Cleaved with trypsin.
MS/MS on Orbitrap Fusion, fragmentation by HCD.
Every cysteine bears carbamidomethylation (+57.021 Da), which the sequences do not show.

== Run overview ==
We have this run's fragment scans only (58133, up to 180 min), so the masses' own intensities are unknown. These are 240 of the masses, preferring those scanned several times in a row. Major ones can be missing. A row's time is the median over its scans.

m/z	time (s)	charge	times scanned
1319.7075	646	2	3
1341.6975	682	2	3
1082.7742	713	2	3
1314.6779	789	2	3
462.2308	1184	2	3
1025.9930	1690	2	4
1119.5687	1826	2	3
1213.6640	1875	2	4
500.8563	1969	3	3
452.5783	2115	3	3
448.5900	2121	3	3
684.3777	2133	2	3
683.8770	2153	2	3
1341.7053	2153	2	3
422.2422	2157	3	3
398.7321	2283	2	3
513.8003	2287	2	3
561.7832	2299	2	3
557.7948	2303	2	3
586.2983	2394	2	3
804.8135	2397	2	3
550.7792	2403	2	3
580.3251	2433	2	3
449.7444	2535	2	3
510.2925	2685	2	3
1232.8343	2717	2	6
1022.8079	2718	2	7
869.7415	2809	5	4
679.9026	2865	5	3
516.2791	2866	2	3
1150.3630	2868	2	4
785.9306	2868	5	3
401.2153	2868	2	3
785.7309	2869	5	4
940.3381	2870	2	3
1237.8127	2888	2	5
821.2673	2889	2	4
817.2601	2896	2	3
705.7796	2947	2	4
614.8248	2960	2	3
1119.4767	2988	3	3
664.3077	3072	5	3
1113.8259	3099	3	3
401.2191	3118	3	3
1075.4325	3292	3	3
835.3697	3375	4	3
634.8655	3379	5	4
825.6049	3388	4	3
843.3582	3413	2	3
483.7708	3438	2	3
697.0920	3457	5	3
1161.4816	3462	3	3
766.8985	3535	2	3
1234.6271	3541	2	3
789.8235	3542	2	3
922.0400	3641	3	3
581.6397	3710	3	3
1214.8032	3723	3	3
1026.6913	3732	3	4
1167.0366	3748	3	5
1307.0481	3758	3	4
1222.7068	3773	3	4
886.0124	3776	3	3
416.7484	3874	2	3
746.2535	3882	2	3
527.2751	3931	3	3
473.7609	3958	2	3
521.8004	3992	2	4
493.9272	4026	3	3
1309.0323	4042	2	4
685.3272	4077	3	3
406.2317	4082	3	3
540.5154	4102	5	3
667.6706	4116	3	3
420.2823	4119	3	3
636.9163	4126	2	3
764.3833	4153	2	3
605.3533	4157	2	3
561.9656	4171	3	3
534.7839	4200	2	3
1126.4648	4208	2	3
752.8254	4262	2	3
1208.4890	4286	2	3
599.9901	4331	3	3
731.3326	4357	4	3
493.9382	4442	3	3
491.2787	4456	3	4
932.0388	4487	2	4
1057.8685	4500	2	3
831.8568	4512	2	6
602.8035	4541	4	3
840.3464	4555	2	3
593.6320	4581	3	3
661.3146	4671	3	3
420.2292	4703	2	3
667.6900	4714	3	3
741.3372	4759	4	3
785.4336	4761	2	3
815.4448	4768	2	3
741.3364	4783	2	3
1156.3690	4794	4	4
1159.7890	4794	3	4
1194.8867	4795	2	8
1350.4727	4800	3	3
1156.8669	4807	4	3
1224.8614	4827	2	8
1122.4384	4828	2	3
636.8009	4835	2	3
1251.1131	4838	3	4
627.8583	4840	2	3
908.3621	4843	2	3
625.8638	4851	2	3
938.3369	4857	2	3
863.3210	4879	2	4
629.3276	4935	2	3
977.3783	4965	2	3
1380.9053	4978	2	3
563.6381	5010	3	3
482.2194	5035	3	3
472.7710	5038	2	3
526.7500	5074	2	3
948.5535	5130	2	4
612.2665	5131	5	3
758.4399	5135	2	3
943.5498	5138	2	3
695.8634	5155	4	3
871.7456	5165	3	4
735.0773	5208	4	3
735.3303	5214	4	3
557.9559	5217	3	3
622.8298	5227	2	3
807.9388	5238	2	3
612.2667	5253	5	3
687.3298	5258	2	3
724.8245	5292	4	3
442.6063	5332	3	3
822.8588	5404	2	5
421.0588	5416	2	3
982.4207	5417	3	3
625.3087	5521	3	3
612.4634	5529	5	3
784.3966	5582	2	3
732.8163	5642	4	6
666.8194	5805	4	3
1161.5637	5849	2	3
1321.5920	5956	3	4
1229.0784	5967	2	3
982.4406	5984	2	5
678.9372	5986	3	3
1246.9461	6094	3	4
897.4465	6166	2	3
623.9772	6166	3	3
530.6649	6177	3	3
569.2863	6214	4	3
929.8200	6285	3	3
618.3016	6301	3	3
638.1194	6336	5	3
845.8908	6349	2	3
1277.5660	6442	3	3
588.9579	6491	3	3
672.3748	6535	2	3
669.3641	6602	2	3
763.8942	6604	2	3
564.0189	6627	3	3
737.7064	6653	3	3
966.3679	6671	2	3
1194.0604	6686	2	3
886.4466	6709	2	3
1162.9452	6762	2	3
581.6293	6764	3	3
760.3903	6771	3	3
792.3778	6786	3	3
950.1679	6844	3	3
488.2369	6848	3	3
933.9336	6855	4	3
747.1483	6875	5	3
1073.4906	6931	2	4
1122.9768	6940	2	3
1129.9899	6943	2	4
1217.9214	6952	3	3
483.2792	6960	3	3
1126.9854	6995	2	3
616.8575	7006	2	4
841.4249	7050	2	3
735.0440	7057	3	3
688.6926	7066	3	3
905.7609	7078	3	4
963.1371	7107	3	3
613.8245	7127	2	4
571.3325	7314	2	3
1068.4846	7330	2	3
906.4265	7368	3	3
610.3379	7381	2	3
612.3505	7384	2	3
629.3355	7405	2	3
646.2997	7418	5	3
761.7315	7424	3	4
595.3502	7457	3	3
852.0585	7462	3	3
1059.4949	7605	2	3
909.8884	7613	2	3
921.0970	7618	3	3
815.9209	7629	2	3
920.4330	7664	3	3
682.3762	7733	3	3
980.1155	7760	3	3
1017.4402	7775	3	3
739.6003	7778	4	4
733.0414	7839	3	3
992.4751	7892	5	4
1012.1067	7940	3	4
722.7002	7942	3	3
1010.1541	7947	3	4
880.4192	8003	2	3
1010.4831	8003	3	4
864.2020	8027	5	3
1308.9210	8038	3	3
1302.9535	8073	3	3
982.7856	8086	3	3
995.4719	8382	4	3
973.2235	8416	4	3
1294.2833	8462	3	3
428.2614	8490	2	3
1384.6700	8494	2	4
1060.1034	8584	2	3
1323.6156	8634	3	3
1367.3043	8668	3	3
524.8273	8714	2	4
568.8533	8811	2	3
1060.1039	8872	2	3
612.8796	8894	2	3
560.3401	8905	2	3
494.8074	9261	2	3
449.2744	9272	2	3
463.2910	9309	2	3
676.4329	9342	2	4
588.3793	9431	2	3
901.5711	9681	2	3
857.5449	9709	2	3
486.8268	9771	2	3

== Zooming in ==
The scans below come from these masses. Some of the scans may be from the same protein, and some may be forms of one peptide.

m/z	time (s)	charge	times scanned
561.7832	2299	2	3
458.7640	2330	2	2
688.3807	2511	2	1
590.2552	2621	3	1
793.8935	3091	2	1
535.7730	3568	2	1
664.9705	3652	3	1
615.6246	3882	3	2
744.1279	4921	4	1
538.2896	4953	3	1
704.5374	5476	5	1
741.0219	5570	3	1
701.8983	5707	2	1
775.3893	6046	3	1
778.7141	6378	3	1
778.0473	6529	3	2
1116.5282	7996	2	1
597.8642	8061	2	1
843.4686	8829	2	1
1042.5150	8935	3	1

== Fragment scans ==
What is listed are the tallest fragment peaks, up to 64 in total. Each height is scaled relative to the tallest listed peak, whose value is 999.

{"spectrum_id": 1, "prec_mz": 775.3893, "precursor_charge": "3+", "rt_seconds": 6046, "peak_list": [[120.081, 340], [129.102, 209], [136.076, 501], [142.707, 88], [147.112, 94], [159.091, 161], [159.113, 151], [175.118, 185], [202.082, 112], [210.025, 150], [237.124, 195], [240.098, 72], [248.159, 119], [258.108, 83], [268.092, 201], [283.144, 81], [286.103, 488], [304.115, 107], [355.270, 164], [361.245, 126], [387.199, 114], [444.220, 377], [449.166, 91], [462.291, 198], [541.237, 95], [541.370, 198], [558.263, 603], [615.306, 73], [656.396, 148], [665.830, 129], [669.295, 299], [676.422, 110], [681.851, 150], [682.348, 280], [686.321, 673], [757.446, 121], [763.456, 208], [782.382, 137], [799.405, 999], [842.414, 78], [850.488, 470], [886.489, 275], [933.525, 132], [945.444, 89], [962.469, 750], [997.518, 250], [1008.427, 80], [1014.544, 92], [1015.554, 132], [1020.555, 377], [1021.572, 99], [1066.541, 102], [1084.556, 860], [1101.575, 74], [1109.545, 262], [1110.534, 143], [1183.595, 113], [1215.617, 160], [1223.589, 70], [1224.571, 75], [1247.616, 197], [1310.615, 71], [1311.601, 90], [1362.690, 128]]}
Suggested sequence: KLISVDTEQSNFYLQNGPDR
P(correct): 0.99
Other candidates: none
Fragment matches:
- 175.118: y1
- 387.199: y3
- 444.220: y4
- 558.263: y5
- 686.321: y6
- 799.405: y7
- 962.469: y8
- 1109.545: y9
- 1223.589: y10
- 1310.615: y11
- 355.270: b3
- 541.370: b5
- 656.396: b6
- 757.446: b7
- 886.489: b8
- 1014.544: b9
- 1101.575: b10
- 1215.617: b11
- 1362.690: b12
- 681.851: b12 2+
- 541.237: y5-NH3
- 669.295: y6-NH3
- 782.382: y7-NH3
- 945.444: y8-NH3
- 997.518: b9-NH3
- 1084.556: b10-NH3
- 202.082: int SN
- 240.098: int EQ-H2O
- 258.108: int EQ
- 120.081: F immonium
- 136.076: Y immonium
Further peaks fit a co-eluting peptide: DSTYSM[Oxidation]SSTLTLTK, charge 2, m/z 775.87; its peaks: y1 147.112, y2 248.159, b3 304.115, y3 361.245, y4 462.291, y6 676.422, y7 763.456, y8 850.488, y11 1247.616

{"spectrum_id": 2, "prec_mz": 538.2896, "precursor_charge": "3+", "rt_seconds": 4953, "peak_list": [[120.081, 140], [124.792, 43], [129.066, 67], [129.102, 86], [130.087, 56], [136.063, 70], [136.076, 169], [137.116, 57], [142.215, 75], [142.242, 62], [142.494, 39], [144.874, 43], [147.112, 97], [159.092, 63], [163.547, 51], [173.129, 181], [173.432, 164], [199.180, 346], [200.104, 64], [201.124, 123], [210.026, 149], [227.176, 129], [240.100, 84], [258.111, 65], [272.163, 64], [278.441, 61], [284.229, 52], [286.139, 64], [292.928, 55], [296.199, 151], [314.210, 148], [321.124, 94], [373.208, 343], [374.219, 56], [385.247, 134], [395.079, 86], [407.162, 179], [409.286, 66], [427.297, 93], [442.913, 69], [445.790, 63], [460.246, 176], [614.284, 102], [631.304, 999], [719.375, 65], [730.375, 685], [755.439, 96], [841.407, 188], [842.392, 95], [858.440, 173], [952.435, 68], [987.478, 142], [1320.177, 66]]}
Suggested sequence: ILSLAQEQVGNSPEK
P(correct): 0.99
Other candidates: none
Fragment matches:
- 147.112: y1
- 373.208: y3
- 460.246: y4
- 631.304: y6
- 730.375: y7
- 858.440: y8
- 987.478: y9
- 227.176: b2
- 314.210: b3
- 427.297: b4
- 755.439: b7
- 129.102: y1-H2O
- 130.087: y1-NH3
- 614.284: y6-NH3
- 841.407: y8-NH3
- 296.199: b3-H2O
- 409.286: b4-H2O
- 199.180: a2
- 173.129: int LS-CO
- 200.104: int AQ
- 201.124: int LS
- 240.100: int QE-H2O
- 258.111: int QE
- 272.163: int SLA
- 385.247: int LSLA

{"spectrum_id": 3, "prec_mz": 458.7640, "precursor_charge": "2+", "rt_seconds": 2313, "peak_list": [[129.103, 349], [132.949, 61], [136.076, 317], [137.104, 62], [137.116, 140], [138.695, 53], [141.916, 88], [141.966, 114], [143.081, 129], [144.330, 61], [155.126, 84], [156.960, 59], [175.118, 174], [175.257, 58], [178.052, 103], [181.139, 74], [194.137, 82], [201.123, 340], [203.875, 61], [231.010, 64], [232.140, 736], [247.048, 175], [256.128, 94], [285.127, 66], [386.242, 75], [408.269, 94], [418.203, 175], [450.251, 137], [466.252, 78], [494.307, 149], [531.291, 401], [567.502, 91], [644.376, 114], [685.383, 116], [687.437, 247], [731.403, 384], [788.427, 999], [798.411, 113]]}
Suggested sequence: KGSLLADGR
P(correct): 0.99
Other candidates: none
Fragment matches:
- 175.118: y1
- 232.140: y2
- 418.203: y4
- 531.291: y5
- 644.376: y6
- 731.403: y7
- 788.427: y8
- 386.242: b4
- 685.383: b7
- 256.128: b3-NH3
- 450.251: precursor-NH3 2+
- 201.123: int SL

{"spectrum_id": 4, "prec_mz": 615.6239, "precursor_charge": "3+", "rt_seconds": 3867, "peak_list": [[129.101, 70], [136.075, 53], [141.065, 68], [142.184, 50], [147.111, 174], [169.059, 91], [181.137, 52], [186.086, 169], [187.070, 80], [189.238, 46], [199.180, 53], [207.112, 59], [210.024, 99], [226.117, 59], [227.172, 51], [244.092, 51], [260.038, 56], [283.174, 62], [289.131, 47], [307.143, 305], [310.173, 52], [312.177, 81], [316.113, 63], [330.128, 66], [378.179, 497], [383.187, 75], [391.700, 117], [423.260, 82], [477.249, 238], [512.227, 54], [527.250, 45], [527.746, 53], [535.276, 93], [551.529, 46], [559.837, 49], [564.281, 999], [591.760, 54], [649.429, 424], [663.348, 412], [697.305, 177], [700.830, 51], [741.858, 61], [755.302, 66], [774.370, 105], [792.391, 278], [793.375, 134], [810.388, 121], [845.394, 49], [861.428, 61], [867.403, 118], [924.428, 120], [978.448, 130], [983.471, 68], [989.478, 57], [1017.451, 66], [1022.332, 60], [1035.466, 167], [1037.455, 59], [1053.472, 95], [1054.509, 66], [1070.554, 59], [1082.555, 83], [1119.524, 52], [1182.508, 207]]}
Suggested sequence: ANLM[Oxidation]HNLGGEEVSVACK
P(correct): 0.99
Other candidates: none
Fragment matches:
- 147.111: y1
- 307.143: y2
- 378.179: y3
- 477.249: y4
- 564.281: y5
- 663.348: y6
- 792.391: y7
- 978.448: y9
- 1035.466: y10
- 186.086: b2
- 697.305: b6
- 810.388: b7
- 867.403: b8
- 924.428: b9
- 1053.472: b10
- 527.250: b10 2+
- 1182.508: b11
- 591.760: b11 2+
- 129.101: y1-H2O
- 289.131: y2-H2O
- 774.370: y7-H2O
- 1017.451: y10-H2O
- 169.059: b2-NH3
- 793.375: b7-NH3
- 989.478: b10-CH4SO
- 187.070: int GE
- 244.092: int GGE
- 316.113: int GEE
- 512.227: int NLM[Oxidation]H
- 527.746: b10 2+ M+1

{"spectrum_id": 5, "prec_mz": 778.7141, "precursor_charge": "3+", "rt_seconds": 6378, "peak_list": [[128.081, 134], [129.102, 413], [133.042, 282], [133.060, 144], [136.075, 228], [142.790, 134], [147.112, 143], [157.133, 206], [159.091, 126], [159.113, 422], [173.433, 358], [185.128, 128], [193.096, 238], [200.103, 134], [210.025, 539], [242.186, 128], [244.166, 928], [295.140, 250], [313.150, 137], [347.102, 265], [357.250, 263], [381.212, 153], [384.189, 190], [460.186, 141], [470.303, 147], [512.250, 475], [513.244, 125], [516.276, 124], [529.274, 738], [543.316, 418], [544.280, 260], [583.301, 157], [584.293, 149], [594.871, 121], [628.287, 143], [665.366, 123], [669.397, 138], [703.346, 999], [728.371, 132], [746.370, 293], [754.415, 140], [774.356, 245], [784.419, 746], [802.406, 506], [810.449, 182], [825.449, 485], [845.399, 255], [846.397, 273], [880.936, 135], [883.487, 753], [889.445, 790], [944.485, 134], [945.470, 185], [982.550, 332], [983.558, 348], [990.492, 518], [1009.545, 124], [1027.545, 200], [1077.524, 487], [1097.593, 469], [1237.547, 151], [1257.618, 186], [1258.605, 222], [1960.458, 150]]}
Suggested sequence: LKLDQADVVDCSTSVCGELPK
P(correct): 0.99
Other candidates: none
Fragment matches:
- 147.112: y1
- 244.166: y2
- 357.250: y3
- 543.316: y5
- 703.346: y6
- 802.406: y7
- 889.445: y8
- 990.492: y9
- 1077.524: y10
- 1237.547: y11
- 242.186: b2
- 470.303: b4
- 669.397: b6
- 784.419: b7
- 883.487: b8
- 982.550: b9
- 1097.593: b10
- 1257.618: b11
- 129.102: y1-H2O
- 200.103: int QA
- 347.102: int CGE
- 460.186: int CGEL
- 133.042: C(cam) immonium
- 983.558: b9 M+1

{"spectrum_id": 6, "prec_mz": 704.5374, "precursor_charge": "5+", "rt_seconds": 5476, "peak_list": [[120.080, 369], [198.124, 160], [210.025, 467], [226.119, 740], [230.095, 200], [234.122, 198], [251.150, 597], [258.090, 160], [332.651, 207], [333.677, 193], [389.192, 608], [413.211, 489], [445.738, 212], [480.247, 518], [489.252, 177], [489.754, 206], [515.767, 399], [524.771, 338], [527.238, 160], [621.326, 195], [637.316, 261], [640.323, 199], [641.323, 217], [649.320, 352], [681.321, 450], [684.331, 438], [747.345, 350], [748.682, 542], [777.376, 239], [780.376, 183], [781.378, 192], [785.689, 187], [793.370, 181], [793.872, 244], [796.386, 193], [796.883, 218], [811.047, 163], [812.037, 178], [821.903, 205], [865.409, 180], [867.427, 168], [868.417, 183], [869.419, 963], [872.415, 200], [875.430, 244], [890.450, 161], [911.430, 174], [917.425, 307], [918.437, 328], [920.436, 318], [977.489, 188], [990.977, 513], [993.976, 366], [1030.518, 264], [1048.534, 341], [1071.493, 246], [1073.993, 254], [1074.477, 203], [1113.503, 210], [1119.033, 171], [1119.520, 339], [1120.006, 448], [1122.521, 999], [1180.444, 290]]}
Suggested sequence: LHNFHQLSAPK[Label:13C(6)15N(2)]PCFTFSHPNR[Label:13C(6)15N(4)]DPMIDNNR[Label:13C(6)15N(4)]
P(correct): 0.90
Other candidates: none
Fragment matches:
- 413.211: y3
- 641.323: y5
- 869.419: y7
- 681.321: y11 2+
- 793.370: y13 2+
- 917.425: y15 2+
- 990.977: y16 2+
- 1119.520: y18 2+
- 251.150: b2
- 649.320: b5
- 777.376: b6
- 389.192: b6 2+
- 890.450: b7
- 445.738: b7 2+
- 977.489: b8
- 489.252: b8 2+
- 1048.534: b9
- 524.771: b9 2+
- 480.247: b8-H2O 2+
- 1030.518: b9-H2O
- 515.767: b9-H2O 2+
- 1119.033: b19-H2O 2+
- 621.326: a5
- 230.095: int PC-CO
- 258.090: int PC
- 527.238: int NFHQ
- 120.080: F immonium
- 489.754: b8 2+ M+1
- 793.872: y13 2+ M+1

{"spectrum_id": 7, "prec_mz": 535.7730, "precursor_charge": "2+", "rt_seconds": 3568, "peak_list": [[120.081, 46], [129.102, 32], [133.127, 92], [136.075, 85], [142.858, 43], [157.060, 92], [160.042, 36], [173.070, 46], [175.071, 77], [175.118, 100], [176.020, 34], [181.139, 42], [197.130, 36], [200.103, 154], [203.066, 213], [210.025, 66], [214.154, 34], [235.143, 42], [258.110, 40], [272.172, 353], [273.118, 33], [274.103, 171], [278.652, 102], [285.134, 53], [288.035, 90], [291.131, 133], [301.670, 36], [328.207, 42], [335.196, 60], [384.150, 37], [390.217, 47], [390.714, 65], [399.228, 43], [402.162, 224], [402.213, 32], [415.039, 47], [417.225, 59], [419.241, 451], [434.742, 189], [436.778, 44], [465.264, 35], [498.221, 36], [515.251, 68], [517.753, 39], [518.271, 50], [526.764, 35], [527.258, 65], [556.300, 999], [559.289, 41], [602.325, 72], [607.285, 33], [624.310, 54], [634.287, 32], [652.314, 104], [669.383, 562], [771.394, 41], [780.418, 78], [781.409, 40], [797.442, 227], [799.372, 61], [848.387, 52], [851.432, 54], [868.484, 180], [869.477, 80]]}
Suggested sequence: SDAQIHFPR
P(correct): 0.99
Other candidates: none
Fragment matches:
- 175.118: y1
- 272.172: y2
- 419.241: y3
- 556.300: y4
- 278.652: y4 2+
- 669.383: y5
- 335.196: y5 2+
- 797.442: y6
- 399.228: y6 2+
- 868.484: y7
- 434.742: y7 2+
- 203.066: b2
- 274.103: b3
- 402.162: b4
- 515.251: b5
- 799.372: b7
- 402.213: y3-NH3
- 780.418: y6-NH3
- 390.714: y6-NH3 2+
- 384.150: b4-H2O
- 498.221: b5-NH3
- 175.071: a2
- 526.764: precursor-H2O 2+
- 527.258: precursor-NH3 2+
- 200.103: int AQ
- 285.134: int HF
- 120.081: F immonium

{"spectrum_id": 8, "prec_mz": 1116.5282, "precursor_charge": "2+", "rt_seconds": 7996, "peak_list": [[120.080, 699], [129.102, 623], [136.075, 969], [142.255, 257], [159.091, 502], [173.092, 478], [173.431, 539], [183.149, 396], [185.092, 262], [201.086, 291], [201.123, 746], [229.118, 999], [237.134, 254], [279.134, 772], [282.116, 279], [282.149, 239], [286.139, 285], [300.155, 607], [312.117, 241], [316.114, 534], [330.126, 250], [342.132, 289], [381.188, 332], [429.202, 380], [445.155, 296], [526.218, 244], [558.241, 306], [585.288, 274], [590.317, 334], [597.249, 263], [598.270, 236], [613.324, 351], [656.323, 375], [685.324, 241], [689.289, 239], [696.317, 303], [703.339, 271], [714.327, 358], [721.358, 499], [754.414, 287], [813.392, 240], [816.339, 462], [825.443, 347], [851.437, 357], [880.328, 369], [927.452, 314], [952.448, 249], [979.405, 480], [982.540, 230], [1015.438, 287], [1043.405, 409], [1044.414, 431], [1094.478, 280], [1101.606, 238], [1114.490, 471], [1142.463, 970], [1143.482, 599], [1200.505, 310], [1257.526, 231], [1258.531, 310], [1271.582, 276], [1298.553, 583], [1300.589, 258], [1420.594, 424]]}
Suggested sequence: unassigned

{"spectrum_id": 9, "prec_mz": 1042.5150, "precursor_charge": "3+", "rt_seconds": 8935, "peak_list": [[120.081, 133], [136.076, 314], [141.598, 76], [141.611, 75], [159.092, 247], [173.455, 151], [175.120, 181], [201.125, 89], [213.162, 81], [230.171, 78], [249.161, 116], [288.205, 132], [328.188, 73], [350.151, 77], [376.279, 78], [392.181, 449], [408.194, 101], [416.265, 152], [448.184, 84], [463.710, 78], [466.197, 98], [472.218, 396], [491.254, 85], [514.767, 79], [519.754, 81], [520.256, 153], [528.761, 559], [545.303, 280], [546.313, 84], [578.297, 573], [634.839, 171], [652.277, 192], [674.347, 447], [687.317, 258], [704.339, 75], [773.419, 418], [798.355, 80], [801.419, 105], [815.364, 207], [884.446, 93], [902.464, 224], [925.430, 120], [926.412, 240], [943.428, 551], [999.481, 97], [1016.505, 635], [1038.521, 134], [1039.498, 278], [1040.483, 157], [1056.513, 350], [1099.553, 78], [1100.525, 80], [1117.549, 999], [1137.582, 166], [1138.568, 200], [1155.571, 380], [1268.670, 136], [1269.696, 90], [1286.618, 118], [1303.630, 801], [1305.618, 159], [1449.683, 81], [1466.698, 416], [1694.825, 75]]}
Suggested sequence: QPSCTLQQLVLYDIYWTNEVEEQLR
P(correct): 0.99
Other candidates: none
Fragment matches:
- 175.120: y1
- 288.205: y2
- 416.265: y3
- 545.303: y4
- 674.347: y5
- 773.419: y6
- 902.464: y7
- 1016.505: y8
- 1117.549: y9
- 1303.630: y10
- 1466.698: y11
- 1694.825: y13
- 687.317: b6
- 815.364: b7
- 943.428: b8
- 1056.513: b9
- 1155.571: b10
- 1268.670: b11
- 884.446: y7-H2O
- 999.481: y8-NH3
- 1099.553: y9-H2O
- 1100.525: y9-NH3
- 1286.618: y10-NH3
- 1449.683: y11-NH3
- 798.355: b7-NH3
- 925.430: b8-H2O
- 926.412: b8-NH3
- 1038.521: b9-H2O
- 1039.498: b9-NH3
- 1137.582: b10-H2O
- 1138.568: b10-NH3
- 213.162: int LV
- 350.151: int YW
- 392.181: int LYD
- 491.254: int VLYD
- 136.076: Y immonium
- 159.092: W immonium

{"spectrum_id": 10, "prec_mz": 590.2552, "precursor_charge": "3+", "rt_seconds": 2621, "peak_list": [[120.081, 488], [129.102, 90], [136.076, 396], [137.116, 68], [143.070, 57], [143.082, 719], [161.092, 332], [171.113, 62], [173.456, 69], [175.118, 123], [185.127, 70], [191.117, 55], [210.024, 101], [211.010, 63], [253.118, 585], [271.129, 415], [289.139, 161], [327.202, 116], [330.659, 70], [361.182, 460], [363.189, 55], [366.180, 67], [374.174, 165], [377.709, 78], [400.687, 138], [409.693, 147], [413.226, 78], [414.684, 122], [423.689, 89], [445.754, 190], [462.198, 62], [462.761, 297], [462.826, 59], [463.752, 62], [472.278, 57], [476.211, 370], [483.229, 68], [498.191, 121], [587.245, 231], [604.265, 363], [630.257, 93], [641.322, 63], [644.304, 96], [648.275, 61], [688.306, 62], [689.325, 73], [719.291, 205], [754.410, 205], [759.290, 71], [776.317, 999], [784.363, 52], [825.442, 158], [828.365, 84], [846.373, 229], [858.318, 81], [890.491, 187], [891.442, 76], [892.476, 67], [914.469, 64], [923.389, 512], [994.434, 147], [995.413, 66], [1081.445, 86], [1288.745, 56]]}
Suggested sequence: HKDGSYSAFGDQN[Deamidated]GER
P(correct): 0.99
Other candidates: none
Fragment matches:
- 175.118: y1
- 361.182: y3
- 476.211: y4
- 604.265: y5
- 719.291: y6
- 776.317: y7
- 923.389: y8
- 462.198: y8 2+
- 994.434: y9
- 1081.445: y10
- 688.306: b6
- 846.373: b8
- 423.689: b8 2+
- 587.245: y5-NH3
- 759.290: y7-NH3
- 828.365: b8-H2O
- 414.684: b8-H2O 2+
- 120.081: F immonium
- 136.076: Y immonium

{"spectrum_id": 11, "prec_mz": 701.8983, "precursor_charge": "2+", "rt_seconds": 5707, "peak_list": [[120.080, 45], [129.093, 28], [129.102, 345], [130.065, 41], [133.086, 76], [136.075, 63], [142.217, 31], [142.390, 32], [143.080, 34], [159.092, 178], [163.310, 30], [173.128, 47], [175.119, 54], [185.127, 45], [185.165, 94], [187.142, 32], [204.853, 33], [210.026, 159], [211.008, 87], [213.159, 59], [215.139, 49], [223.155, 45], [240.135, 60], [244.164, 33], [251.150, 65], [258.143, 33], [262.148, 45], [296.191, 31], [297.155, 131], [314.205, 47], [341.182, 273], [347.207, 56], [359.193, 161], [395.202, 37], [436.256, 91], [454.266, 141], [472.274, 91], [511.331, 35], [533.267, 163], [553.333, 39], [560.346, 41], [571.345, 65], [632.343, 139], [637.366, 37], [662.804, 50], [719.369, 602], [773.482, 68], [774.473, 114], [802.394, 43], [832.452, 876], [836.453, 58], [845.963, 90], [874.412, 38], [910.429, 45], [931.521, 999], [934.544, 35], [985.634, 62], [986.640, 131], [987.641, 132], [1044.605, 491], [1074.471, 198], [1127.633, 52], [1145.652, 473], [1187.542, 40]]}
Suggested sequence: [Acetyl]-SKTIVLSVGEATR
P(correct): 0.98
Other candidates: none
Fragment matches:
- 175.119: y1
- 347.207: y3
- 533.267: y5
- 632.343: y6
- 719.369: y7
- 832.452: y8
- 931.521: y9
- 1044.605: y10
- 1145.652: y11
- 258.143: b2
- 359.193: b3
- 472.274: b4
- 571.345: b5
- 1127.633: b11
- 240.135: b2-H2O
- 341.182: b3-H2O
- 454.266: b4-H2O
- 553.333: b5-H2O
- 185.165: int IV-CO
- 213.159: int IV
- 215.139: int TI
- 314.205: int TIV

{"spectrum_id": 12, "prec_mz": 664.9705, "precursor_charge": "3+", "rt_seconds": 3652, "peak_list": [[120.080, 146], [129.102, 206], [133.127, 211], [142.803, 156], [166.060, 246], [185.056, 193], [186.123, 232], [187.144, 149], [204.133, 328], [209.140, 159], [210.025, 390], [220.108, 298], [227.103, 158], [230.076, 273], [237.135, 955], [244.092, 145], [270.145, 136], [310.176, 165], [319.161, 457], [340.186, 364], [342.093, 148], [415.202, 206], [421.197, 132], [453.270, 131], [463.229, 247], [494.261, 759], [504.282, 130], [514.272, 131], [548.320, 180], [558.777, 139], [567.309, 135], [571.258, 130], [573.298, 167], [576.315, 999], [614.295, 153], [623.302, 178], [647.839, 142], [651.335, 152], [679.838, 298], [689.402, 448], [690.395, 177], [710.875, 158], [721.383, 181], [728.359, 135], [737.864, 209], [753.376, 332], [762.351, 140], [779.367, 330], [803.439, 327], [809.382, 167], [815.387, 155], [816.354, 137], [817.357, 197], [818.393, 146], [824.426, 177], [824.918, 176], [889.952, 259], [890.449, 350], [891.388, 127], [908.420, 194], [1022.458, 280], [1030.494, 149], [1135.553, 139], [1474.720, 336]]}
Suggested sequence: DNEEFLESNKM[Oxidation]HAIN[Deamidated]GK
P(correct): 0.75
Other candidates: none
Fragment matches:
- 204.133: y2
- 319.161: y3
- 558.777: y10 2+
- 623.302: y11 2+
- 679.838: y12 2+
- 753.376: y13 2+
- 230.076: b2
- 129.102: y1-H2O
- 186.123: y2-H2O
- 614.295: y11-H2O 2+
- 647.839: y12-CH4SO 2+
- 809.382: y14-NH3 2+
- 342.093: b3-NH3
- 120.080: F immonium

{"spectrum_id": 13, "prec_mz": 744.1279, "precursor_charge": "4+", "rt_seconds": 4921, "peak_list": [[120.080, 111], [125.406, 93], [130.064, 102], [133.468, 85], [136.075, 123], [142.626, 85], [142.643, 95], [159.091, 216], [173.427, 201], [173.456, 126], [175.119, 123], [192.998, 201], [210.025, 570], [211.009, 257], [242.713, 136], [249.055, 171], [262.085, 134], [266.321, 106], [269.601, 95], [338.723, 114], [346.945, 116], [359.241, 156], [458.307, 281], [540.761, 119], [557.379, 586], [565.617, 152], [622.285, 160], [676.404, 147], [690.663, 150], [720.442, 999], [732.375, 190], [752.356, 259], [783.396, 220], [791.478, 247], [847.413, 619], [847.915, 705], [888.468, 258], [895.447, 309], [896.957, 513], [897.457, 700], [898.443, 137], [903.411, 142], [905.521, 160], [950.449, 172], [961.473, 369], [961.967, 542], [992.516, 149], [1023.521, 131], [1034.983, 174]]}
Suggested sequence: KSEHHLYKPQASSAEVEM[Oxidation]NAYVVLAR
P(correct): 0.99
Other candidates: none
Fragment matches:
- 175.119: y1
- 359.241: y3
- 458.307: y4
- 557.379: y5
- 720.442: y6
- 791.478: y7
- 905.521: y8
- 732.375: b6
- 895.447: b7
- 1023.521: b8
- 847.413: b15 2+
- 896.957: b16 2+
- 961.473: b17 2+
- 1034.983: b18 2+
- 262.085: int M[Oxidation]N
- 136.075: Y immonium
- 847.915: b15 2+ M+1
- 897.457: b16 2+ M+1
- 961.967: b17 2+ M+1

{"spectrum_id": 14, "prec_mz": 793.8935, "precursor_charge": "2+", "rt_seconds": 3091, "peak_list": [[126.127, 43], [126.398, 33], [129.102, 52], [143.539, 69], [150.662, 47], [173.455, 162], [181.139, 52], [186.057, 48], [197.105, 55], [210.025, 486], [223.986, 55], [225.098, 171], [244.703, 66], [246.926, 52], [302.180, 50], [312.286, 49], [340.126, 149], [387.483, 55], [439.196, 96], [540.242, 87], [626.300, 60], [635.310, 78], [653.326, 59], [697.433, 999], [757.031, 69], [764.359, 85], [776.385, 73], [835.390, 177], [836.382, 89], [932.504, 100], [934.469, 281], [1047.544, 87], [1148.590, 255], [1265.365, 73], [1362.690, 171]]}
Suggested sequence: SHDVTIVANSTEASR
P(correct): 0.99
Other candidates: none
Fragment matches:
- 764.359: y7
- 835.390: y8
- 934.469: y9
- 1047.544: y10
- 1148.590: y11
- 1362.690: y13
- 225.098: b2
- 340.126: b3
- 439.196: b4
- 540.242: b5
- 653.326: b6
- 635.310: b6-H2O
- 197.105: a2

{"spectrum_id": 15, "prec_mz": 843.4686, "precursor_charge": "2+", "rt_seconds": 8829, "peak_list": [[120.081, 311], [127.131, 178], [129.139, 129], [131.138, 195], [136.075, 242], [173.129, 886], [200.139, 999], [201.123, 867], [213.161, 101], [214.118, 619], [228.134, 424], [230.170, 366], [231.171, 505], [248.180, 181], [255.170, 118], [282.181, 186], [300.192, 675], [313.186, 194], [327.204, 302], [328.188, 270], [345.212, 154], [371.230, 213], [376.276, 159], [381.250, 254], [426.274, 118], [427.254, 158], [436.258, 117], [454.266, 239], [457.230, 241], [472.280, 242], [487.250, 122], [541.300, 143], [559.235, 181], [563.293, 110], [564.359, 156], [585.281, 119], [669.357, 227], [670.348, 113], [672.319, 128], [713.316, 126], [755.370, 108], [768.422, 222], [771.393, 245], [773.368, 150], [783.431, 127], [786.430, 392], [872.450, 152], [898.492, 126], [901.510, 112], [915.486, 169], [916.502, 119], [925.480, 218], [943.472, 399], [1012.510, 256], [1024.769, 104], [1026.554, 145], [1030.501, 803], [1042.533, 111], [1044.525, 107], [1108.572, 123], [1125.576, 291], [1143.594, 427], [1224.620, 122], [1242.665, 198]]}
Suggested sequence: SLVATSQVEDLVVNLV
P(correct): 0.99
Other candidates: none
Fragment matches:
- 231.171: y2
- 345.212: y3
- 201.123: b2
- 300.192: b3
- 371.230: b4
- 472.280: b5
- 786.430: b8
- 915.486: b9
- 1030.501: b10
- 1143.594: b11
- 1242.665: b12
- 213.161: y2-H2O
- 327.204: y3-H2O
- 328.188: y3-NH3
- 426.274: y4-H2O
- 427.254: y4-NH3
- 282.181: b3-H2O
- 454.266: b5-H2O
- 541.300: b6-H2O
- 669.357: b7-H2O
- 670.348: b7-NH3
- 768.422: b8-H2O
- 1012.510: b10-H2O
- 1125.576: b11-H2O
- 173.129: a2
- 200.139: int QV-CO
- 214.118: int VN
- 228.134: int QV
- 313.186: int VVN
- 457.230: int VEDL

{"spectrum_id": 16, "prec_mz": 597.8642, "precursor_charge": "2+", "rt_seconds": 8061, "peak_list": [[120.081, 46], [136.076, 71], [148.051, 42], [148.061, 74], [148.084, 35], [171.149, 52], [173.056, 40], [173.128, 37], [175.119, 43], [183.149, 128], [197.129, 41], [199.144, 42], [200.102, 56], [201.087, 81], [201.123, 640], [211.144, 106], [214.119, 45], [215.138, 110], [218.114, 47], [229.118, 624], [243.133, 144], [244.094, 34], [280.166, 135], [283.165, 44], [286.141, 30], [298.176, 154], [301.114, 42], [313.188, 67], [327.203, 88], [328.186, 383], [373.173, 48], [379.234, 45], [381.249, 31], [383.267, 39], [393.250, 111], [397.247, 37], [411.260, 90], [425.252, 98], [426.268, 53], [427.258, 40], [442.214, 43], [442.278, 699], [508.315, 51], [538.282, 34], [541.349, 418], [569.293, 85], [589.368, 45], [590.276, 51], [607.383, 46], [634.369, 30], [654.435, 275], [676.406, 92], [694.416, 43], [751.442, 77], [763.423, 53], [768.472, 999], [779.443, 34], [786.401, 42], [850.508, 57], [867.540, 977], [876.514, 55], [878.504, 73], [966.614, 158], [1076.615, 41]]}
Suggested sequence: DLVVNLVPLGR
P(correct): 0.99
Other candidates: none
Fragment matches:
- 175.119: y1
- 442.278: y4
- 541.349: y5
- 654.435: y6
- 768.472: y7
- 867.540: y8
- 966.614: y9
- 229.118: b2
- 328.186: b3
- 427.258: b4
- 850.508: b8
- 425.252: y4-NH3
- 751.442: y7-NH3
- 201.123: a2
- 171.149: int VV-CO
- 183.149: int PL-CO
- 197.129: int VP
- 199.144: int VV
- 211.144: int PL
- 214.119: int VN
- 313.188: int VVN
- 327.203: int VNL

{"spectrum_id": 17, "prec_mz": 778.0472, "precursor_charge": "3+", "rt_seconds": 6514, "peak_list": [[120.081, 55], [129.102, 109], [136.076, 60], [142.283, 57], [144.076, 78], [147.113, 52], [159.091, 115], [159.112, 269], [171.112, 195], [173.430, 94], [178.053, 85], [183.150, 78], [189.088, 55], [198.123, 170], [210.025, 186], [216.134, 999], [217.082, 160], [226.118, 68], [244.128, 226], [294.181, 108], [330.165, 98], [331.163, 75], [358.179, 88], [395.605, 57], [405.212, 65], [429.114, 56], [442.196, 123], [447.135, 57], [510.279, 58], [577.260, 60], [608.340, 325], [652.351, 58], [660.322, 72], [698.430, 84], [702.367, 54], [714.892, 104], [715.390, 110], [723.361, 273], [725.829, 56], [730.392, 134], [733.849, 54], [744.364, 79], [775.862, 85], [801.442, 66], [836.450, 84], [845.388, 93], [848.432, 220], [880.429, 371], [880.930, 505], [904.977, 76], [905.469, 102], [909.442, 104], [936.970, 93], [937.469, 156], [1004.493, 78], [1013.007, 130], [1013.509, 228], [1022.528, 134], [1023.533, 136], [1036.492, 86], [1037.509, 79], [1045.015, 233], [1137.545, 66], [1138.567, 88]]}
Suggested sequence: none found

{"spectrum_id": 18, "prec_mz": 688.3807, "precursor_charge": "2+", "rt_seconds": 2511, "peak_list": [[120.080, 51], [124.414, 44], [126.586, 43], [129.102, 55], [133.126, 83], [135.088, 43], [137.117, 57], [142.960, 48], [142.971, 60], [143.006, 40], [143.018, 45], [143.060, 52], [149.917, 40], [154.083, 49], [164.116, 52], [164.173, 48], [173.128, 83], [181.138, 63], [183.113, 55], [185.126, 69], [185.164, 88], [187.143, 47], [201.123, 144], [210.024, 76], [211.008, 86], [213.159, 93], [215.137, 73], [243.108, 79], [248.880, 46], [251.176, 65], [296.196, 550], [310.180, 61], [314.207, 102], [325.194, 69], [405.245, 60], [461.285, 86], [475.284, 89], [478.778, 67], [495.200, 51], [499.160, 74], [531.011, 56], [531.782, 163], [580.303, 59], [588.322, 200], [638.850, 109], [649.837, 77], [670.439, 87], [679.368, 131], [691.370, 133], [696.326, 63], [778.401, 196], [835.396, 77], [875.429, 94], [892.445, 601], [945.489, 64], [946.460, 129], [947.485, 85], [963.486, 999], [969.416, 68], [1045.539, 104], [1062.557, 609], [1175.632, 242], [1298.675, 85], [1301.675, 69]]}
Suggested sequence: VTIVANSTEASRK
P(correct): 0.99
Other candidates: none
Fragment matches:
- 461.285: y4
- 691.370: y6
- 778.401: y7
- 892.445: y8
- 963.486: y9
- 1062.557: y10
- 531.782: y10 2+
- 1175.632: y11
- 588.322: y11 2+
- 638.850: y12 2+
- 201.123: b2
- 314.207: b3
- 129.102: y1-H2O
- 875.429: y8-NH3
- 945.489: y9-H2O
- 946.460: y9-NH3
- 1045.539: y10-NH3
- 183.113: b2-H2O
- 296.196: b3-H2O
- 173.128: a2
- 679.368: precursor-H2O 2+
- 185.164: int IV-CO
- 187.143: int TI-CO
- 213.159: int IV
- 215.137: int TI

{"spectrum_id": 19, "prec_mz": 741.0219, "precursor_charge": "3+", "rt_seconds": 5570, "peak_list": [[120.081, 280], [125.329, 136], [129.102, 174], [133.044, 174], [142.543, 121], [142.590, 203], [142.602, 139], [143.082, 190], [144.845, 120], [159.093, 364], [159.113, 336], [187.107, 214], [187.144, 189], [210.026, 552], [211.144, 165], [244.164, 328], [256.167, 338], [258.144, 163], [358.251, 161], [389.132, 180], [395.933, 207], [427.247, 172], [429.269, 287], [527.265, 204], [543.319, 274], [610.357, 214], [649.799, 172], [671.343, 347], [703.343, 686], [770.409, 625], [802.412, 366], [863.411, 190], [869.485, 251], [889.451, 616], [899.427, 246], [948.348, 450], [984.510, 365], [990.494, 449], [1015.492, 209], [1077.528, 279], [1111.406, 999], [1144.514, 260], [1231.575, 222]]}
Compared with scan 5, the neutral mass is about 113.08 Da lighter. Shared peaks include scan 5's y2, y5, y6, y7, y8, y9 and y10. Moved by the same mass: that scan's b7 to 671.343 (b6 here), b8 to 770.409 (b7 here), b9 to 869.485 (b8 here), b10 to 984.510 (b9 here).
Suggested sequence: KLDQADVVDCSTSVCGELPK
P(correct): 0.99
Other candidates: none
Fragment matches:
- 244.164: y2
- 543.319: y5
- 703.343: y6
- 802.412: y7
- 889.451: y8
- 990.494: y9
- 1077.528: y10
- 671.343: b6
- 770.409: b7
- 869.485: b8
- 984.510: b9
- 1144.514: b10
- 1231.575: b11
- 129.102: y1-H2O
- 159.113: int SV-CO
- 187.107: int SV
- 211.144: int LP
- 133.044: C(cam) immonium

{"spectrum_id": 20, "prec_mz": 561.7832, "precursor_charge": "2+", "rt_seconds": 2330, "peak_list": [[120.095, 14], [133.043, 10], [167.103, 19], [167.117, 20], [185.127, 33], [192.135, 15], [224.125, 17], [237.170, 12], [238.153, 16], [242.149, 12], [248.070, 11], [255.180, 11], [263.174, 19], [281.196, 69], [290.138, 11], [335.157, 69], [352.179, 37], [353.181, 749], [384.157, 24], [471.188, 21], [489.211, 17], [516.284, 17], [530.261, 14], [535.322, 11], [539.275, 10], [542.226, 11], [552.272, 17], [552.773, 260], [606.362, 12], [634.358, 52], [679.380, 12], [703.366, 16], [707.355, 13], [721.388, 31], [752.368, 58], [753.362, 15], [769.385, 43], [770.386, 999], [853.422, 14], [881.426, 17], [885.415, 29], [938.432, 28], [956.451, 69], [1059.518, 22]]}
Suggested sequence: no reliable match

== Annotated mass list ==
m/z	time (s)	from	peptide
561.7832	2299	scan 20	unlabelled
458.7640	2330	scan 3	KGSLLADGR
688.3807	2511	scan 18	VTIVANSTEASRK
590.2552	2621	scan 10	HKDGSYSAFGDQN[Deamidated]GER
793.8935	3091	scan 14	SHDVTIVANSTEASR
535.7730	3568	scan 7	SDAQIHFPR
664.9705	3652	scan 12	DNEEFLESNKM[Oxidation]HAIN[Deamidated]GK (uncertain)
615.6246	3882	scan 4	ANLM[Oxidation]HNLGGEEVSVACK
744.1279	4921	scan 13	KSEHHLYKPQASSAEVEM[Oxidation]NAYVVLAR
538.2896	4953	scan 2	ILSLAQEQVGNSPEK
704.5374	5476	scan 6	LHNFHQLSAPK[Label:13C(6)15N(2)]PCFTFSHPNR[Label:13C(6)15N(4)]DPMIDNNR[Label:13C(6)15N(4)]
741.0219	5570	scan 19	KLDQADVVDCSTSVCGELPK
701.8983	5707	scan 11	[Acetyl]-SKTIVLSVGEATR
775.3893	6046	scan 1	KLISVDTEQSNFYLQNGPDR
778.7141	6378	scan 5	LKLDQADVVDCSTSVCGELPK
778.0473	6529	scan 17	unlabelled
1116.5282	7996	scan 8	unlabelled
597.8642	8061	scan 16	DLVVNLVPLGR
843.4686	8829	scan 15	SLVATSQVEDLVVNLV
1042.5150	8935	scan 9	QPSCTLQQLVLYDIYWTNEVEEQLR